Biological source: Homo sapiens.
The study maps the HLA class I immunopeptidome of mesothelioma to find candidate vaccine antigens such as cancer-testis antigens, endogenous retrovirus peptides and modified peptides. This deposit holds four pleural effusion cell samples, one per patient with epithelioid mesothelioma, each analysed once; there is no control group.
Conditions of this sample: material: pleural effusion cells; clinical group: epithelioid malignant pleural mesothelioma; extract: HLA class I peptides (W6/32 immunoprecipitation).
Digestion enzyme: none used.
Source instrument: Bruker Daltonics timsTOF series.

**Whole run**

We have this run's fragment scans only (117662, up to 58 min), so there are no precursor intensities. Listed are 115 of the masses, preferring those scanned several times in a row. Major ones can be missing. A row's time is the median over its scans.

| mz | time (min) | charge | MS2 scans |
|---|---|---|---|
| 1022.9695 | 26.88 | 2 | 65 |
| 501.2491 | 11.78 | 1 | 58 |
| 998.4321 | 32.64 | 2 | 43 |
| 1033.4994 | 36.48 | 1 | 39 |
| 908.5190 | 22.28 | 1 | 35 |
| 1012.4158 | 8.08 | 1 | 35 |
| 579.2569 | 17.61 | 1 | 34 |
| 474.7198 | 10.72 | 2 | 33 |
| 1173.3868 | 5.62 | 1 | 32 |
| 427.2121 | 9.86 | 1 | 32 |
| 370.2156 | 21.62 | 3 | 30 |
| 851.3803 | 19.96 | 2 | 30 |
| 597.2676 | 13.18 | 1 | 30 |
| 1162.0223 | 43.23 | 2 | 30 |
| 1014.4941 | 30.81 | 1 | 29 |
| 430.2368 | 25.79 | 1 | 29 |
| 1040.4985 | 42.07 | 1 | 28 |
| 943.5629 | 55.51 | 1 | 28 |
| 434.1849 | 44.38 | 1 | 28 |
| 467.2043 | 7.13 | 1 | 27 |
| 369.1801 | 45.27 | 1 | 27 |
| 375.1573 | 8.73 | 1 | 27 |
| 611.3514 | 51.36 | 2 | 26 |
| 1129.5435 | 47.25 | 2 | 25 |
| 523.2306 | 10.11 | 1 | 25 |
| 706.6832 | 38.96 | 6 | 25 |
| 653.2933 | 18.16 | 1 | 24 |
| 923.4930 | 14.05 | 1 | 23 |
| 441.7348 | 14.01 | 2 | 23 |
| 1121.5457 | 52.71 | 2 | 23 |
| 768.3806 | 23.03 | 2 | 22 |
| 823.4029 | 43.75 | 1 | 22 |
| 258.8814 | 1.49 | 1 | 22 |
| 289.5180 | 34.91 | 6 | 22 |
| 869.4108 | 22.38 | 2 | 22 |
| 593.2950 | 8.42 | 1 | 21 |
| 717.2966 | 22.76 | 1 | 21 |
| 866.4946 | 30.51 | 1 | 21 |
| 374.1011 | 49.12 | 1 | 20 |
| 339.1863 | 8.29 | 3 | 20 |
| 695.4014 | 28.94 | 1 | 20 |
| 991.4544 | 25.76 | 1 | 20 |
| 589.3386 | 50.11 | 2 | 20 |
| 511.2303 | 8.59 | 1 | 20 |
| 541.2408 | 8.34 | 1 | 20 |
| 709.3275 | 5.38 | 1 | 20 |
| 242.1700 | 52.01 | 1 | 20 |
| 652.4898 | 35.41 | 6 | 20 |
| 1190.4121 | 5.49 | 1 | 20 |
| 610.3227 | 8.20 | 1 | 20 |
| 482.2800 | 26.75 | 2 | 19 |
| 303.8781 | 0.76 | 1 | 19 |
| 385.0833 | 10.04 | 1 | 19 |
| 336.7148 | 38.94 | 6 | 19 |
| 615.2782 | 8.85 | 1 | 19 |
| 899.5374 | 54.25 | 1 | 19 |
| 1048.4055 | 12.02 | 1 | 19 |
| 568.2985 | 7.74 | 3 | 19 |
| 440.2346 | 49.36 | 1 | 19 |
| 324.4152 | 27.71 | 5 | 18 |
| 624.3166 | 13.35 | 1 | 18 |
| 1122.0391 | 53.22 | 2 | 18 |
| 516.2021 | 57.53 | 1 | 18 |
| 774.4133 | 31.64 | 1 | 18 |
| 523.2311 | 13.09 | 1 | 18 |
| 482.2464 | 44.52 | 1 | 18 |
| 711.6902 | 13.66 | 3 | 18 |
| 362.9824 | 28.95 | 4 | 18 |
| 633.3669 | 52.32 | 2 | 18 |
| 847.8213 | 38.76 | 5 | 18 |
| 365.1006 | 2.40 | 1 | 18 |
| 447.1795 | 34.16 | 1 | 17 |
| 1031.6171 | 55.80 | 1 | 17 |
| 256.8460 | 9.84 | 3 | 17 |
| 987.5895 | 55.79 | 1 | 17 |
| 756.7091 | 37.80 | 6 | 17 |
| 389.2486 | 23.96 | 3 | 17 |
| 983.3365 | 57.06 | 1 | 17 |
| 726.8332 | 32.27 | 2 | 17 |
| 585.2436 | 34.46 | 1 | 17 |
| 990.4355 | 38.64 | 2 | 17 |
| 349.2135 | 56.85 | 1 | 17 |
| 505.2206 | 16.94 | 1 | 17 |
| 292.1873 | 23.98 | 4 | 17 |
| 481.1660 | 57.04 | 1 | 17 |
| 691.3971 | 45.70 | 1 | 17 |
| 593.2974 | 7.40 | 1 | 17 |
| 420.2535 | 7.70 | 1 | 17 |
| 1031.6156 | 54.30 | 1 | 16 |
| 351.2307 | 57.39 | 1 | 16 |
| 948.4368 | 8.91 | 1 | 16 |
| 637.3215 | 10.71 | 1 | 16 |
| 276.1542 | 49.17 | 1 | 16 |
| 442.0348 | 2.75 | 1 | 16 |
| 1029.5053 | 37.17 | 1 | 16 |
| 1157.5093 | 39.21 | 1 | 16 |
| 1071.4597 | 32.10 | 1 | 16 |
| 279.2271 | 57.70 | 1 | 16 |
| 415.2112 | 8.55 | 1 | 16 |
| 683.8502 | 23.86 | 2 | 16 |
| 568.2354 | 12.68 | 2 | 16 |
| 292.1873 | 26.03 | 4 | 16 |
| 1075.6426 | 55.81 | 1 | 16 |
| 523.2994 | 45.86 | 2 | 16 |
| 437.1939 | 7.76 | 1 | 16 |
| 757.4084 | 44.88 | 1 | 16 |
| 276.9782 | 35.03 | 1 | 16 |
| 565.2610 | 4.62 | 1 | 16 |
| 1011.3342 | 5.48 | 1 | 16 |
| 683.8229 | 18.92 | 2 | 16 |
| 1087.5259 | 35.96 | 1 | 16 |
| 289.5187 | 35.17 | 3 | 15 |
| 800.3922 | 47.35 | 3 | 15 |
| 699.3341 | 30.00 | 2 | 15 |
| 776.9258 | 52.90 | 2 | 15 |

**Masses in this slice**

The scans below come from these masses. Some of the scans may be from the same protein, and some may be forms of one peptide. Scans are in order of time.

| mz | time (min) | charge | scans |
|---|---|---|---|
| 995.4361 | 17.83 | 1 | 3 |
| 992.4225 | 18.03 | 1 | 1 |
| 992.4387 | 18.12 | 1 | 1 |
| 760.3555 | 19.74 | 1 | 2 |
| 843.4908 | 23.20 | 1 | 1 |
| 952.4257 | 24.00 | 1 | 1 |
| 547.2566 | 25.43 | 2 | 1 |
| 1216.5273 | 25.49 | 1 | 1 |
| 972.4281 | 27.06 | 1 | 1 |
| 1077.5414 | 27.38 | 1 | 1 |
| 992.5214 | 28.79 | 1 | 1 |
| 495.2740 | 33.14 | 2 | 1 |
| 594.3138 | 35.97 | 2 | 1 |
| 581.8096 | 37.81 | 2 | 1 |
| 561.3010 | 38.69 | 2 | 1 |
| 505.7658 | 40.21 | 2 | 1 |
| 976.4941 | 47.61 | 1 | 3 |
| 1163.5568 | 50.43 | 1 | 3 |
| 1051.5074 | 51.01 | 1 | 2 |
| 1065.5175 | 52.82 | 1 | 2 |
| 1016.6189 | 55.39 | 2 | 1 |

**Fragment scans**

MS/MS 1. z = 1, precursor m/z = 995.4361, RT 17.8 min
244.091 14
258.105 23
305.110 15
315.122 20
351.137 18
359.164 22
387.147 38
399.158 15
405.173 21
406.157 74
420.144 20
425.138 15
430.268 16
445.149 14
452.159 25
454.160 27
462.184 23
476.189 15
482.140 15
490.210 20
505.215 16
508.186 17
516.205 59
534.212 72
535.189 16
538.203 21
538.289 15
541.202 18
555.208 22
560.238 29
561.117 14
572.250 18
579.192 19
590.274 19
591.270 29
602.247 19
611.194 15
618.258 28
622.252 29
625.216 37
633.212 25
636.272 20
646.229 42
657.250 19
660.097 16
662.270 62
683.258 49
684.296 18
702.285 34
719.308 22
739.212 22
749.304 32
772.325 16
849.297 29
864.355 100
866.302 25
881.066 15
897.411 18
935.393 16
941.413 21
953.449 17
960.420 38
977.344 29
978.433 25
Plausible peptides:
1) FEEQGASDL - strong
Fragment assignments: 315.12 internal EQG, 387.15 internal EEQ, 406.16 b3, 516.21 b4-18, 534.21 b4, 590.27 y6, 662.27 b6, 702.29 y7-17, 719.31 y7, 749.30 b7

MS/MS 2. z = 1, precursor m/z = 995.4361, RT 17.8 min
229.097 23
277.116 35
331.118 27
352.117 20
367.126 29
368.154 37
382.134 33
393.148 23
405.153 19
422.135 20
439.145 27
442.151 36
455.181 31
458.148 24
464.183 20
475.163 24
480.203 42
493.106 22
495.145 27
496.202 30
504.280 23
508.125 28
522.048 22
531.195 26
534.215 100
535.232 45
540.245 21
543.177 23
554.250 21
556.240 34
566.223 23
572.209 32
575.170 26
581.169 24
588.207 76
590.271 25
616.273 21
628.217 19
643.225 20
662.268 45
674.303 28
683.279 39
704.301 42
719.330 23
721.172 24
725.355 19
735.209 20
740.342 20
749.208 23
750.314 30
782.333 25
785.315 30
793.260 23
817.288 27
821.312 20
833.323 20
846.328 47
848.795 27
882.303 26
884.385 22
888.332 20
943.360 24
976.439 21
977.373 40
Same precursor as scan 1 and at about the same time. The peaks in common include scan 1's b4, b6 and y6.
Plausible peptides:
1) FEEQGASDL - strong
Fragment assignments: 277.12 b2, 534.22 b4, 590.27 y6, 662.27 b6, 719.33 y7, 846.33 b8-18

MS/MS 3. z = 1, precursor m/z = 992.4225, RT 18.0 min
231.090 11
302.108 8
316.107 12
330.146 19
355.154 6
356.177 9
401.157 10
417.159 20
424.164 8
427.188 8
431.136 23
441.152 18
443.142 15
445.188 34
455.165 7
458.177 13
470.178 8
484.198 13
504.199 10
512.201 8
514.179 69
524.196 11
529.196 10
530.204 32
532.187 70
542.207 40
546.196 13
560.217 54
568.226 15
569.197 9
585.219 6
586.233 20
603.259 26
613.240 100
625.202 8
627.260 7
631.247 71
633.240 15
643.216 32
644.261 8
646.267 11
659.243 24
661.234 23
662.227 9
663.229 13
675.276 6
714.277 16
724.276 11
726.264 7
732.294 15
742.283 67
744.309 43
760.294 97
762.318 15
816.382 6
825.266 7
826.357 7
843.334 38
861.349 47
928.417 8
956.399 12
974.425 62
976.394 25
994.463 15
Plausible peptides:
1) TEVDDAETL - strong
Fragment assignments: 231.09 b2, 316.11 internal DAE, 401.16 internal VDDA, 417.16 internal DAET, 427.19 b4-18, 431.14 internal DDAE, 445.19 b4, 542.21 b5-18, 560.22 b5, 603.26 a6, 613.24 b6-18, 631.25 b6, 732.29 a7, 742.28 b7-18, 744.31 y7-18, 760.29 b7, 843.33 b8-18, 861.35 b8, 974.43 prec-18

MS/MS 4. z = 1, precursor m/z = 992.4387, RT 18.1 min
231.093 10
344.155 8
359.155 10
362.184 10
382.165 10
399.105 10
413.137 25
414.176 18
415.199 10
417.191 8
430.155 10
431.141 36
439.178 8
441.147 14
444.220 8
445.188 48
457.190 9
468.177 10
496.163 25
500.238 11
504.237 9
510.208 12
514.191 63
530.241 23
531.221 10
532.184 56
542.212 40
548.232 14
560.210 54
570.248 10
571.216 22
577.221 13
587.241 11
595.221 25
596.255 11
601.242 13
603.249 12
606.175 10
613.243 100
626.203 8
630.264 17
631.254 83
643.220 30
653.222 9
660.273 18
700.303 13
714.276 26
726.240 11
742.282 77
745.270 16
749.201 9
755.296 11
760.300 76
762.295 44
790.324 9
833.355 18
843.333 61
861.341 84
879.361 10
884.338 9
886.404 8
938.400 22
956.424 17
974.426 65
Same precursor as scan 3 and at about the same time. The peaks in common include scan 3's b2, b4, b5, b6, b7 and b8.
Plausible peptides:
1) TEVDDAETL - very strong
Fragment assignments: 231.09 b2, 362.18 y3, 415.20 y4-18, 417.19 a4, 431.14 internal DDAE, 445.19 b4, 530.24 y5-18, 542.21 b5-18, 548.23 y5, 560.21 b5, 603.25 a6, 613.24 b6-18, 631.25 b6, 742.28 b7-18, 760.30 b7, 833.36 a8, 843.33 b8-18, 861.34 b8, 974.43 prec-18

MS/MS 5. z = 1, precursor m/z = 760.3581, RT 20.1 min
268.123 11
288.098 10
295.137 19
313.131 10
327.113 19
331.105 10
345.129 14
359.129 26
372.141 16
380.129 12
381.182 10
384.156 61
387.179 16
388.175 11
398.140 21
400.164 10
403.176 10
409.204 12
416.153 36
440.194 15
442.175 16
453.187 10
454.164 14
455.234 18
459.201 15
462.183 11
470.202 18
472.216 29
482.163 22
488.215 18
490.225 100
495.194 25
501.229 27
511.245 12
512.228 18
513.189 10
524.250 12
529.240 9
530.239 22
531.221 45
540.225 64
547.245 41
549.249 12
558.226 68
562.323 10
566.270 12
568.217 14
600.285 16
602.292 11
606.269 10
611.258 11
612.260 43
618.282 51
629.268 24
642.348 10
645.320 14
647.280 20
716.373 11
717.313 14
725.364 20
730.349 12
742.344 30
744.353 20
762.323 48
Plausible peptides:
1) AAAGPSCAL - very strong
Fragment assignments: 288.10 internal PSC, 359.13 internal PSCA, 472.22 y5-18, 490.23 y5, 529.24 y6-18, 530.24 a7, 547.25 y6, 558.23 b7, 611.26 b8-18, 618.28 y7, 629.27 b8, 742.34 prec-18

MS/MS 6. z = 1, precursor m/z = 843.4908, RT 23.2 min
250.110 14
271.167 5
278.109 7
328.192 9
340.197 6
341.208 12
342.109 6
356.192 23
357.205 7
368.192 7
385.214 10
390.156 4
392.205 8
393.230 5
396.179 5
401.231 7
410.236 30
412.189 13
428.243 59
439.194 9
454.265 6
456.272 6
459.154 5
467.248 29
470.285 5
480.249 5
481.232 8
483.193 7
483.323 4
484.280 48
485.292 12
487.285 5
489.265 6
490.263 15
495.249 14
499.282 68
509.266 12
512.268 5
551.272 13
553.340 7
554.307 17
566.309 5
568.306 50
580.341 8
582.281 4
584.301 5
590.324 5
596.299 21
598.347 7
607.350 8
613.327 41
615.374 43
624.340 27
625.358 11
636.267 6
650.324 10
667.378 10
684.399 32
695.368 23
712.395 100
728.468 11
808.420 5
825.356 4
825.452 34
Plausible peptides:
1) DIKAANVL - very strong
Fragment assignments: 356.19 internal AANV, 357.21 b3, 385.21 internal KAAN, 410.24 b4-18, 428.24 b4, 487.29 y5, 499.28 b5, 596.30 b6-17, 598.35 y6-17, 613.33 b6, 615.37 y6, 684.40 a7, 695.37 b7-17, 712.40 b7, 728.47 y7

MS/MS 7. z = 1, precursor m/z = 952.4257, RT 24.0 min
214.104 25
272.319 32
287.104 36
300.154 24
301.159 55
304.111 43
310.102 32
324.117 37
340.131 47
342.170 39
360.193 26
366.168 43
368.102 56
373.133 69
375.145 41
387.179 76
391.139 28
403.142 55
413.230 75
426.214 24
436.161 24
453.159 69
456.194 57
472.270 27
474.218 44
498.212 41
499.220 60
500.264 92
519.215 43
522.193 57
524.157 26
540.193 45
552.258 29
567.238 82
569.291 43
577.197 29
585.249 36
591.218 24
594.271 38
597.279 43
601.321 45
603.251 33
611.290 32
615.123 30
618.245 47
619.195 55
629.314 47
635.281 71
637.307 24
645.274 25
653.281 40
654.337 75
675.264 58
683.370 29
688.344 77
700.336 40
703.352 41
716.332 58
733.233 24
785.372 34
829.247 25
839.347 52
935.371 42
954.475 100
Plausible peptides:
1) GEILSESSM - very strong
Fragment assignments: 300.15 b3, 304.11 internal SES, 324.12 y3, 391.14 internal SESS, 413.23 b4, 453.16 y4, 472.27 a5, 500.26 b5, 522.19 y5-18, 540.19 y5, 611.29 b6-18, 629.31 b6, 635.28 y6-18, 653.28 y6, 688.34 a7, 716.33 b7, 785.37 b8-18, 935.37 prec-17

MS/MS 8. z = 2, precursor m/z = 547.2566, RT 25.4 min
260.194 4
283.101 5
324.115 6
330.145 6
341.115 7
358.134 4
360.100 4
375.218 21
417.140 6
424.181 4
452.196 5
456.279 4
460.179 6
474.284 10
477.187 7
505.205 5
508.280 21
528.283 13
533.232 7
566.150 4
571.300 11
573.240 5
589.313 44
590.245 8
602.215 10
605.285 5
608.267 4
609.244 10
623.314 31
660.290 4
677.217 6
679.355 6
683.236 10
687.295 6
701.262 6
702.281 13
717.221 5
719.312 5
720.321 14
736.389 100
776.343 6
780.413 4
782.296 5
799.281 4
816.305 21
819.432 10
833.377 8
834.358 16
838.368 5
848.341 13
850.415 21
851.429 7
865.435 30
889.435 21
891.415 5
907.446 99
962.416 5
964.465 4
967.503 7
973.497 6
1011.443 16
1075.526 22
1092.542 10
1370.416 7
Plausible peptides:
1) GEGNFDVDKL - very strong
Fragment assignments: 260.19 y2, 341.12 b4-17, 358.13 b4, 375.22 y3, 456.28 y4-18, 474.28 y4, 505.21 b5, 571.30 y5-18, 589.31 y5, 602.22 b6-18, 701.26 b7-18, 702.28 b7-17, 719.31 b7, 736.39 y6, 816.31 b8-18, 833.38 y7-17, 834.36 b8, 850.42 y7, 851.43 y7 isotope, 889.44 y8-18, 907.45 y8, 962.42 b9

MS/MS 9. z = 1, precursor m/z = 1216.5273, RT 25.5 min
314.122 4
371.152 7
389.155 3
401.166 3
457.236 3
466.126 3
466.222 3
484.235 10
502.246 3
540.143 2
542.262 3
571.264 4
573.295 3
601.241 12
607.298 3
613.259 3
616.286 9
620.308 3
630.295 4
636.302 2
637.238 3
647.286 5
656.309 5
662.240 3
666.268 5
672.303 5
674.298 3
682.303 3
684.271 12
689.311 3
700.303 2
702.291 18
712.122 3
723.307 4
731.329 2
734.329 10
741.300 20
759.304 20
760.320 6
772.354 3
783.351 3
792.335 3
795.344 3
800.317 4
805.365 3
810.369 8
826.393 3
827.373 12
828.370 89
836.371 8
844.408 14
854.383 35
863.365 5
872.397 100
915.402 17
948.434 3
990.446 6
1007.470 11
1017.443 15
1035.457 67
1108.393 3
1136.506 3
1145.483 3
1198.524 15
Plausible peptides:
1) ATESPDTGLYY - very strong
Fragment assignments: 371.15 internal PDTG, 389.16 b4, 401.17 internal SPDT, 484.24 internal PDTGL, 601.24 b6, 616.29 y5, 674.30 a7, 684.27 b7-18, 702.29 b7, 731.33 y6, 741.30 b8-18, 759.30 b8, 760.32 b8 isotope, 810.37 y7-18, 828.37 y7, 844.41 a9, 854.38 b9-18, 872.40 b9, 915.40 y8, 1007.47 a10, 1017.44 b10-18, 1035.46 b10, 1145.48 y10, 1198.52 prec-18

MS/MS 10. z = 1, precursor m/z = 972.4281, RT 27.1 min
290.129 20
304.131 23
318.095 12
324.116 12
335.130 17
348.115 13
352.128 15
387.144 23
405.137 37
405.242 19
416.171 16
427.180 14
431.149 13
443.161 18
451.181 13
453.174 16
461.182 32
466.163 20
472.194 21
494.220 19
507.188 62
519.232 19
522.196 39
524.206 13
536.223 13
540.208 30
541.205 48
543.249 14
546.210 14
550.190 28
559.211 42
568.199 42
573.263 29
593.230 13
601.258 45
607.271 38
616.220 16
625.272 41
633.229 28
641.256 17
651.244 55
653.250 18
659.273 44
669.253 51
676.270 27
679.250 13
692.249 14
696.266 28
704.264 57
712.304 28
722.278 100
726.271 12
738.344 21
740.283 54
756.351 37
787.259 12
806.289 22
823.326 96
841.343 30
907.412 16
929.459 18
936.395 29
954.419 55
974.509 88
Plausible peptides:
1) SEMGYTATL - very strong
Fragment assignments: 348.12 b3, 352.13 internal MGY, 387.14 b4-18, 405.14 b4, 405.24 y4, 453.17 internal MGYT, 540.21 a5, 550.19 b5-18, 568.20 b5, 641.26 a6, 651.24 b6-18, 669.25 b6, 722.28 b7-18, 738.34 y7-18, 740.28 b7, 756.35 y7, 823.33 b8-18, 841.34 b8, 954.42 prec-18

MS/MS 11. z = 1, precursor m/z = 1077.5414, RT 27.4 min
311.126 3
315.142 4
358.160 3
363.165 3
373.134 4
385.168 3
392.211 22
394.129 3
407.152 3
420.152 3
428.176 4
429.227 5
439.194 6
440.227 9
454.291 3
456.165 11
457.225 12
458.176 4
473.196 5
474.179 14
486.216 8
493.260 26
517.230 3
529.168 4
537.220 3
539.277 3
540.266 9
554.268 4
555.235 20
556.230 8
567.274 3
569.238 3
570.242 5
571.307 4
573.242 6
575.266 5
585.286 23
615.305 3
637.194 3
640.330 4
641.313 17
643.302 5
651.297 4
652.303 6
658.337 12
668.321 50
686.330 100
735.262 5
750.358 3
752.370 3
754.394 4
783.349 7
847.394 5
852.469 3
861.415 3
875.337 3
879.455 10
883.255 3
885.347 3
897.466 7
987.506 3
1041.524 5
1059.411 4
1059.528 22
Plausible peptides:
1) VIDEQTPLY - very strong
Fragment assignments: 358.16 internal IDE, 373.13 internal DEQ, 392.21 y3, 429.23 a4, 457.23 b4, 474.18 internal DEQT, 486.22 internal IDEQ, 493.26 y4, 567.27 b5-18, 585.29 b5, 658.34 a6, 668.32 b6-18, 686.33 b6, 750.36 y6, 1059.53 prec-18

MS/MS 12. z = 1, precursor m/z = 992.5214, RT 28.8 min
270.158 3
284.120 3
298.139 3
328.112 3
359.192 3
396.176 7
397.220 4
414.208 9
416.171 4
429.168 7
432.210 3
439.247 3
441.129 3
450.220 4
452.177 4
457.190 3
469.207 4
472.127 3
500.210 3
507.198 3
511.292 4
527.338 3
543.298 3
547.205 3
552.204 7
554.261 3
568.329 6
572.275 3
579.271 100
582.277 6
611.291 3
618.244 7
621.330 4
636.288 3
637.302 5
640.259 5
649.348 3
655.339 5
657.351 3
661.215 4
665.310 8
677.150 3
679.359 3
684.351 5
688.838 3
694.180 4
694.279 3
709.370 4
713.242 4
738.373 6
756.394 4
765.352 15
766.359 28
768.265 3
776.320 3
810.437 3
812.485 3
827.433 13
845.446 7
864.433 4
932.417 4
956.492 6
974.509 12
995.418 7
Plausible peptides:
1) KVWPGSTAF - very strong
Fragment assignments: 511.29 b4, 568.33 b5, 579.27 y6, 655.34 b6, 738.37 b7-18, 756.39 b7, 765.35 y7, 810.44 b8-17, 827.43 b8, 864.43 y8, 974.51 prec-18

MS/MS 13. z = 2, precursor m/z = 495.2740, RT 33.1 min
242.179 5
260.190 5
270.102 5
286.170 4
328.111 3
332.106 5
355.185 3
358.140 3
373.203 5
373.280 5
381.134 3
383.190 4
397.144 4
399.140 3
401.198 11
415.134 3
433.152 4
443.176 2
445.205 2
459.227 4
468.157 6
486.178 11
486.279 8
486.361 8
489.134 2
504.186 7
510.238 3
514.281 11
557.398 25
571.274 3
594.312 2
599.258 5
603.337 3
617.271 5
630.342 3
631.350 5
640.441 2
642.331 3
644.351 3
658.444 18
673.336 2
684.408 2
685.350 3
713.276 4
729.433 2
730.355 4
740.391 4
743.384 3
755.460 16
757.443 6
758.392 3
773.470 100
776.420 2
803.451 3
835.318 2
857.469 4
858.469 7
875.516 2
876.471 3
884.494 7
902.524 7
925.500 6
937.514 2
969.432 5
Plausible peptides:
1) SEDTAILKL - very strong
Fragment assignments: 286.17 internal TAI, 332.11 b3, 373.28 y3, 401.20 internal DTAI, 433.15 b4, 486.18 b5-18, 486.36 y4, 504.19 b5, 557.40 y5, 599.26 b6-18, 617.27 b6, 640.44 y6-18, 658.44 y6, 730.36 b7, 755.46 y7-18, 773.47 y7, 884.49 y8-18

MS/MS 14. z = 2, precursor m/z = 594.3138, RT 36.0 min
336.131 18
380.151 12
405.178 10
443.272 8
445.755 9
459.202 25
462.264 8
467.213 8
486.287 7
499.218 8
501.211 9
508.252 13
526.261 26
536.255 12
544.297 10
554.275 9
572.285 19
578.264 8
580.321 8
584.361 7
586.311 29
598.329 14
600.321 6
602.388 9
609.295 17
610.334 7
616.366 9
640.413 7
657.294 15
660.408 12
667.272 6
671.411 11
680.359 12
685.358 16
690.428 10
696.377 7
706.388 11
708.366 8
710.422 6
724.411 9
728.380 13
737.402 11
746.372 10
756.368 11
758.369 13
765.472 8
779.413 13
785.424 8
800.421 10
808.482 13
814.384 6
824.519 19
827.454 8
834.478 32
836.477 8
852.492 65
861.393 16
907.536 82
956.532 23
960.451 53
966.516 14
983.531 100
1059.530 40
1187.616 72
Plausible peptides:
1) KVVKFSYMW - very strong
Fragment assignments: 336.13 y2, 462.26 internal VKFS, 526.26 internal KFSY, 602.39 b5, 671.41 b6-18, 834.48 b7-18, 852.49 b7, 861.39 y6, 960.45 y7, 966.52 b8-17, 983.53 b8, 1059.53 y8, 1187.62 prec

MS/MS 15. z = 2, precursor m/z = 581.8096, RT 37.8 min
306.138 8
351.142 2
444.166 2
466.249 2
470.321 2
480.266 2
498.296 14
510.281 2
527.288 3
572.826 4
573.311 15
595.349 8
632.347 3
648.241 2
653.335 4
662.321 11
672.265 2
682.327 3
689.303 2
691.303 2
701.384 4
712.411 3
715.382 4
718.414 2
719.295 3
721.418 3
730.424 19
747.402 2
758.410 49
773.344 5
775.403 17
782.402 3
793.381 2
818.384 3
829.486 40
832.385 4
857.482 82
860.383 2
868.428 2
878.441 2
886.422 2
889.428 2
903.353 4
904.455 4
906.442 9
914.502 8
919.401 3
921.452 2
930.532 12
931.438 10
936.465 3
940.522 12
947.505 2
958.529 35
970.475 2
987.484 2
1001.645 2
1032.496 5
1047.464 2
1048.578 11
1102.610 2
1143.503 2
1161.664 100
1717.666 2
Plausible peptides:
1) RIVEPYVTW - very strong
Fragment assignments: 306.14 y2, 498.30 b4, 573.31 prec-17(2+), 595.35 b5, 730.42 a6, 758.41 b6, 829.49 a7, 857.48 b7, 930.53 a8, 940.52 b8-18, 958.53 b8

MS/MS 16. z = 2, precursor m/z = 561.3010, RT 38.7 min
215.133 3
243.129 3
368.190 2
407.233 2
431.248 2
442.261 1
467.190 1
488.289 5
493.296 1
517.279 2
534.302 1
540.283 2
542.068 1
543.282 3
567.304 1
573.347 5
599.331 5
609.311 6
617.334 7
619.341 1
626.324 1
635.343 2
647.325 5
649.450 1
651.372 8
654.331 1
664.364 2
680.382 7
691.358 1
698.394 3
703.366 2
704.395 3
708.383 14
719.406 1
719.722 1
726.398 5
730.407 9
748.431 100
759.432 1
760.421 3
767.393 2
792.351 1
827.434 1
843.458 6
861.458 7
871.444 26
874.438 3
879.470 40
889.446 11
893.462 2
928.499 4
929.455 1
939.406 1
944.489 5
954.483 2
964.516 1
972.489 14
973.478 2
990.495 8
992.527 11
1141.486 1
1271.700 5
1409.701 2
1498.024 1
Plausible peptides:
1) ELMPRVYTL - very strong
Fragment assignments: 215.13 a2, 243.13 b2, 431.25 y7-18(2+), 609.31 b5-18, 617.33 internal PRVYT, 651.37 y5, 698.39 a6, 708.38 b6-18, 726.40 b6, 730.41 y6-18, 748.43 y6, 861.46 y7-18, 871.44 b7-18, 879.47 y7, 889.45 b7, 972.49 b8-18, 973.48 b8-17, 990.50 b8, 992.53 y8

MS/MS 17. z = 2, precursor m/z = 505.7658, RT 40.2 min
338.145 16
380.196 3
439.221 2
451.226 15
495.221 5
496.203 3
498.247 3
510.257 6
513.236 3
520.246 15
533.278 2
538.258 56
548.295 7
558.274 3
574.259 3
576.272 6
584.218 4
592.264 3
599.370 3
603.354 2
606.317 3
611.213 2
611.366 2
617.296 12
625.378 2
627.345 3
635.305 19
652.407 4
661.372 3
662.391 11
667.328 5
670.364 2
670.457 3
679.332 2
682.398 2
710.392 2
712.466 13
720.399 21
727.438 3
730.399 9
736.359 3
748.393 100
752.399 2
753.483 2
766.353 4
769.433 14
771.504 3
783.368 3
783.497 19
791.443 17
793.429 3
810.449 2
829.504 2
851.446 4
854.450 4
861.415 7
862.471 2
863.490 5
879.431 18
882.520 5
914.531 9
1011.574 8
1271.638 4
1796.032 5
Plausible peptides:
1) AEHLSPLML - very strong
Fragment assignments: 338.15 b3, 380.20 internal EHL, 451.23 b4, 510.26 a5, 520.25 b5-18, 538.26 b5, 617.30 b6-18, 635.31 b6, 720.40 a7, 748.39 b7, 810.45 y7, 851.45 a8, 861.42 b8-18, 879.43 b8

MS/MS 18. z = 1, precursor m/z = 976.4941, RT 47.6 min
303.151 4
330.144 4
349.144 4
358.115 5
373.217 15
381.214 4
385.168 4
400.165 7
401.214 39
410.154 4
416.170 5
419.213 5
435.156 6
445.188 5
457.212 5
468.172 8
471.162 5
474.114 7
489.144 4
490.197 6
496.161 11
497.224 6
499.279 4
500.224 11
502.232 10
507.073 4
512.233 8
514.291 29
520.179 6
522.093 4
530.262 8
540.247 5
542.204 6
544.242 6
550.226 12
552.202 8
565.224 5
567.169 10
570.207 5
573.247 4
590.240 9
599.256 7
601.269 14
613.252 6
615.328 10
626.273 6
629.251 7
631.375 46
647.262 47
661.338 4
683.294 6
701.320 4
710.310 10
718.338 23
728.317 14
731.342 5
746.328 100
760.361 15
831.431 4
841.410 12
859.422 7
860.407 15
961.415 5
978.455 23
Plausible peptides:
1) SEEPFGVIV - very strong
Fragment assignments: 401.21 internal PFGV, 514.29 internal PFGVI, 590.24 b5, 629.25 b6-18, 631.38 y6, 647.26 b6, 718.34 a7, 728.32 b7-18, 746.33 b7

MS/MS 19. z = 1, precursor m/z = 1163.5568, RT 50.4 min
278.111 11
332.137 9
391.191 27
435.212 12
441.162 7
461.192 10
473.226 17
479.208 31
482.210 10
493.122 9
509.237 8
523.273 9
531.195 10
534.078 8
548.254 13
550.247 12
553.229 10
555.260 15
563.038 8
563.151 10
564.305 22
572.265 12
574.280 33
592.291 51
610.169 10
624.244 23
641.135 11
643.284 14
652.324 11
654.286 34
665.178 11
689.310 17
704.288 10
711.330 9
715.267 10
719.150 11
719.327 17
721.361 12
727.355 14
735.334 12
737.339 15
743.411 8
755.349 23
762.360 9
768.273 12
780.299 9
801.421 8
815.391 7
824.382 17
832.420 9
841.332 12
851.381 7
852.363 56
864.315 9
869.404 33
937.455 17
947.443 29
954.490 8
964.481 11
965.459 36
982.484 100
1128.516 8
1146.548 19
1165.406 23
Plausible peptides:
1) TTEFLYNLY - very strong
Fragment assignments: 278.11 internal YN, 332.14 b3, 391.19 y3-18, 461.19 b4-18, 479.21 b4, 564.31 a5, 572.27 y4, 574.28 b5-18, 592.29 b5, 727.36 a6, 737.34 b6-18, 755.35 b6, 815.39 y6-17, 832.42 y6, 851.38 b7-18, 852.36 b7-17, 869.40 b7, 954.49 a8, 964.48 b8-18, 965.46 b8-17, 982.48 b8, 1146.55 prec-17

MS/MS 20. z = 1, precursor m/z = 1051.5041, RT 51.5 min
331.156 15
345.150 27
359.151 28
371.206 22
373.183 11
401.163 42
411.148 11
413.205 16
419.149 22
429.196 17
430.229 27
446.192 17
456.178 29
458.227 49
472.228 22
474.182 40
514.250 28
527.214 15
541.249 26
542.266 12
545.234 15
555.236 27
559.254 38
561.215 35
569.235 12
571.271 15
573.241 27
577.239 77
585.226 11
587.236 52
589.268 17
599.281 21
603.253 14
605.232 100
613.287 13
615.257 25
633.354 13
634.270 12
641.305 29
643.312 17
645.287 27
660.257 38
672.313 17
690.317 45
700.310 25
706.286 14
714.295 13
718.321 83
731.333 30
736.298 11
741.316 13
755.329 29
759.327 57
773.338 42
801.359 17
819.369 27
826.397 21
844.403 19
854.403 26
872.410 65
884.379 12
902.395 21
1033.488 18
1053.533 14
Plausible peptides:
1) METGWITTL - very strong
Fragment assignments: 345.15 internal TGW, 401.16 b4-18, 419.15 b4, 577.24 a5, 587.24 b5-18, 605.23 b5, 633.35 y5, 690.32 a6, 700.31 b6-18, 718.32 b6, 801.36 b7-18, 819.37 b7, 902.40 b8-18, 1033.49 prec-18

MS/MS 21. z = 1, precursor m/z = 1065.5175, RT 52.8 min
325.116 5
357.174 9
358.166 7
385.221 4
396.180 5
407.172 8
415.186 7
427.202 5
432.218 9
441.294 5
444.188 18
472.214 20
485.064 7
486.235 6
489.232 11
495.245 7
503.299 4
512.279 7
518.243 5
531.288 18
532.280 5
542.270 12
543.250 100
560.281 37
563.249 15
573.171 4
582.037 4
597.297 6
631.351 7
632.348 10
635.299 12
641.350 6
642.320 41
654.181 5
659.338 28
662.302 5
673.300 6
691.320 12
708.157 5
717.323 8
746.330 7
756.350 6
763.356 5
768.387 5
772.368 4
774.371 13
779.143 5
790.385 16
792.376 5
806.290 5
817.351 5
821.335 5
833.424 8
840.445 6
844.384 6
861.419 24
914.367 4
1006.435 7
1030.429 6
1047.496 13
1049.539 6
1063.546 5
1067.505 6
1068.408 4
Plausible peptides:
1) QVFNAVMAW - very strong
Fragment assignments: 407.17 y3, 432.22 internal VFNA, 472.21 b4-17, 489.23 b4, 532.28 a5, 542.27 b5-18, 543.25 b5-17, 560.28 b5, 631.35 a6, 641.35 b6-18, 642.32 b6-17, 659.34 b6, 691.32 y6, 772.37 b7-18, 790.39 b7, 833.42 a8, 844.38 b8-17, 861.42 b8, 1047.50 prec-18

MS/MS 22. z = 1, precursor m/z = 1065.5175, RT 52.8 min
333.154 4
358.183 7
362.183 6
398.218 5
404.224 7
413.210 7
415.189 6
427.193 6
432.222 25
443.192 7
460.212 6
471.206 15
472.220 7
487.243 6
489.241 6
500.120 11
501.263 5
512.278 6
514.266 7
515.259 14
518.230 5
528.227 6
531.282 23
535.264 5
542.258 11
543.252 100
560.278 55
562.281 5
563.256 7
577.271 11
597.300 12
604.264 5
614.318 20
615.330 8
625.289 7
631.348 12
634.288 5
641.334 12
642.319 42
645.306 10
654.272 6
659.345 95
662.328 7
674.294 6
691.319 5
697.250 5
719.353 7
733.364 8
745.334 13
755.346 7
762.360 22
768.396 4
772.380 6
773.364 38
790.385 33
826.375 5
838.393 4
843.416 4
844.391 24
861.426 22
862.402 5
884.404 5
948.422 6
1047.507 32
Same precursor as scan 21 and at about the same time. Shared peaks include that scan's b4, b5, b6, b7, b8 and y6.
Plausible peptides:
1) QVFNAVMAW - very strong
Fragment assignments: 333.15 internal FNA, 432.22 internal VFNA, 472.22 b4-17, 489.24 b4, 543.25 b5-17, 560.28 b5, 577.27 y5, 631.35 a6, 641.33 b6-18, 642.32 b6-17, 659.35 b6, 674.29 y6-17, 691.32 y6, 772.38 b7-18, 773.36 b7-17, 790.39 b7, 838.39 y7, 843.42 b8-18, 844.39 b8-17, 861.43 b8, 1047.51 prec-18

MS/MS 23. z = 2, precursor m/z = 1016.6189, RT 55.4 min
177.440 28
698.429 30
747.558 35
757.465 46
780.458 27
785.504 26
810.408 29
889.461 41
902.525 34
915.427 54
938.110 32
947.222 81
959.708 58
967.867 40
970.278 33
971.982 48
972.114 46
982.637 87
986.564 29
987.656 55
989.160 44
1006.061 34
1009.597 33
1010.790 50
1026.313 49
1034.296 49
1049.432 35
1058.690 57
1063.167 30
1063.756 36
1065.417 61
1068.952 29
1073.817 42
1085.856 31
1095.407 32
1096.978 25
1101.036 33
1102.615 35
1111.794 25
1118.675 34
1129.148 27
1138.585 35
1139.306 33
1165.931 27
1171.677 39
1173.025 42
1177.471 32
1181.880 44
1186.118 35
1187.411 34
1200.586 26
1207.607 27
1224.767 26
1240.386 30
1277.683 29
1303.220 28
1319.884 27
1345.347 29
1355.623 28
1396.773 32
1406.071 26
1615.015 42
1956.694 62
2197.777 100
Plausible peptides: no confident match

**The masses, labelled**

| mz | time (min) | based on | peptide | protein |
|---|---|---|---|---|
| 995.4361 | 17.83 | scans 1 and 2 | FEEQGASDL | EFL1 |
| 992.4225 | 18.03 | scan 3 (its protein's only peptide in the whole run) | TEVDDAETL | CNNM4 (rests on one peptide) |
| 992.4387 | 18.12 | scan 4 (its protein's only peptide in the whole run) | TEVDDAETL | CNNM4 (rests on one peptide) |
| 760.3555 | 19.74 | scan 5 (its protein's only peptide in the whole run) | AAAGPSCAL | ID1 (rests on one peptide) |
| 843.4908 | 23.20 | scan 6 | DIKAANVL | STK24 (or a close relative) |
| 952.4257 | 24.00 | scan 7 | GEILSESSM | PPP4R2 |
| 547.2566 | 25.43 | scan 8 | GEGNFDVDKL | FAT1 |
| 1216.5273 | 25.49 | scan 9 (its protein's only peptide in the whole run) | ATESPDTGLYY | NUCB1 (rests on one peptide) |
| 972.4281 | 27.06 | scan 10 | SEMGYTATL | GAA |
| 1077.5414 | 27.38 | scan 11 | VIDEQTPLY | FAT1 |
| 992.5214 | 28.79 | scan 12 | KVWPGSTAF | GAA |
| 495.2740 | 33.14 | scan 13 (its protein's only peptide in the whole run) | SEDTAILKL | KIAA0319L (rests on one peptide) |
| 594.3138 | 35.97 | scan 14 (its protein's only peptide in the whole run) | KVVKFSYMW | SPOPL (or a close relative) (rests on one peptide) |
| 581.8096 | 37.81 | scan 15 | RIVEPYVTW | RPL7L1 |
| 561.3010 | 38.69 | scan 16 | ELMPRVYTL | FAT1 |
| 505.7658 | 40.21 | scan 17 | AEHLSPLML | GAA |
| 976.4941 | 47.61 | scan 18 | SEEPFGVIV | GAA |
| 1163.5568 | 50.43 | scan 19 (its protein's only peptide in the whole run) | TTEFLYNLY | PFKL (rests on one peptide) |
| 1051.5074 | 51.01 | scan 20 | METGWITTL | FAT1 |
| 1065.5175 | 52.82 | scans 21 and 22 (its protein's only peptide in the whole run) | QVFNAVMAW | KLHL20 (rests on one peptide) |
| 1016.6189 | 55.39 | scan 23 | unlabelled | - |

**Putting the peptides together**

- Scans 8, 11, 16 and 20: 4 peptides of Protocadherin Fat 1 (FAT1, Q14517). These scans cover residues 528-536, 970-979, 2864-2872 and 4405-4413 of its 4588 residues.
- Scans 10, 12, 17 and 18: 4 peptides of Lysosomal alpha-glucosidase (GAA, P10253). These scans cover residues 144-152, 214-222, 261-269 and 479-487 of its 952 residues.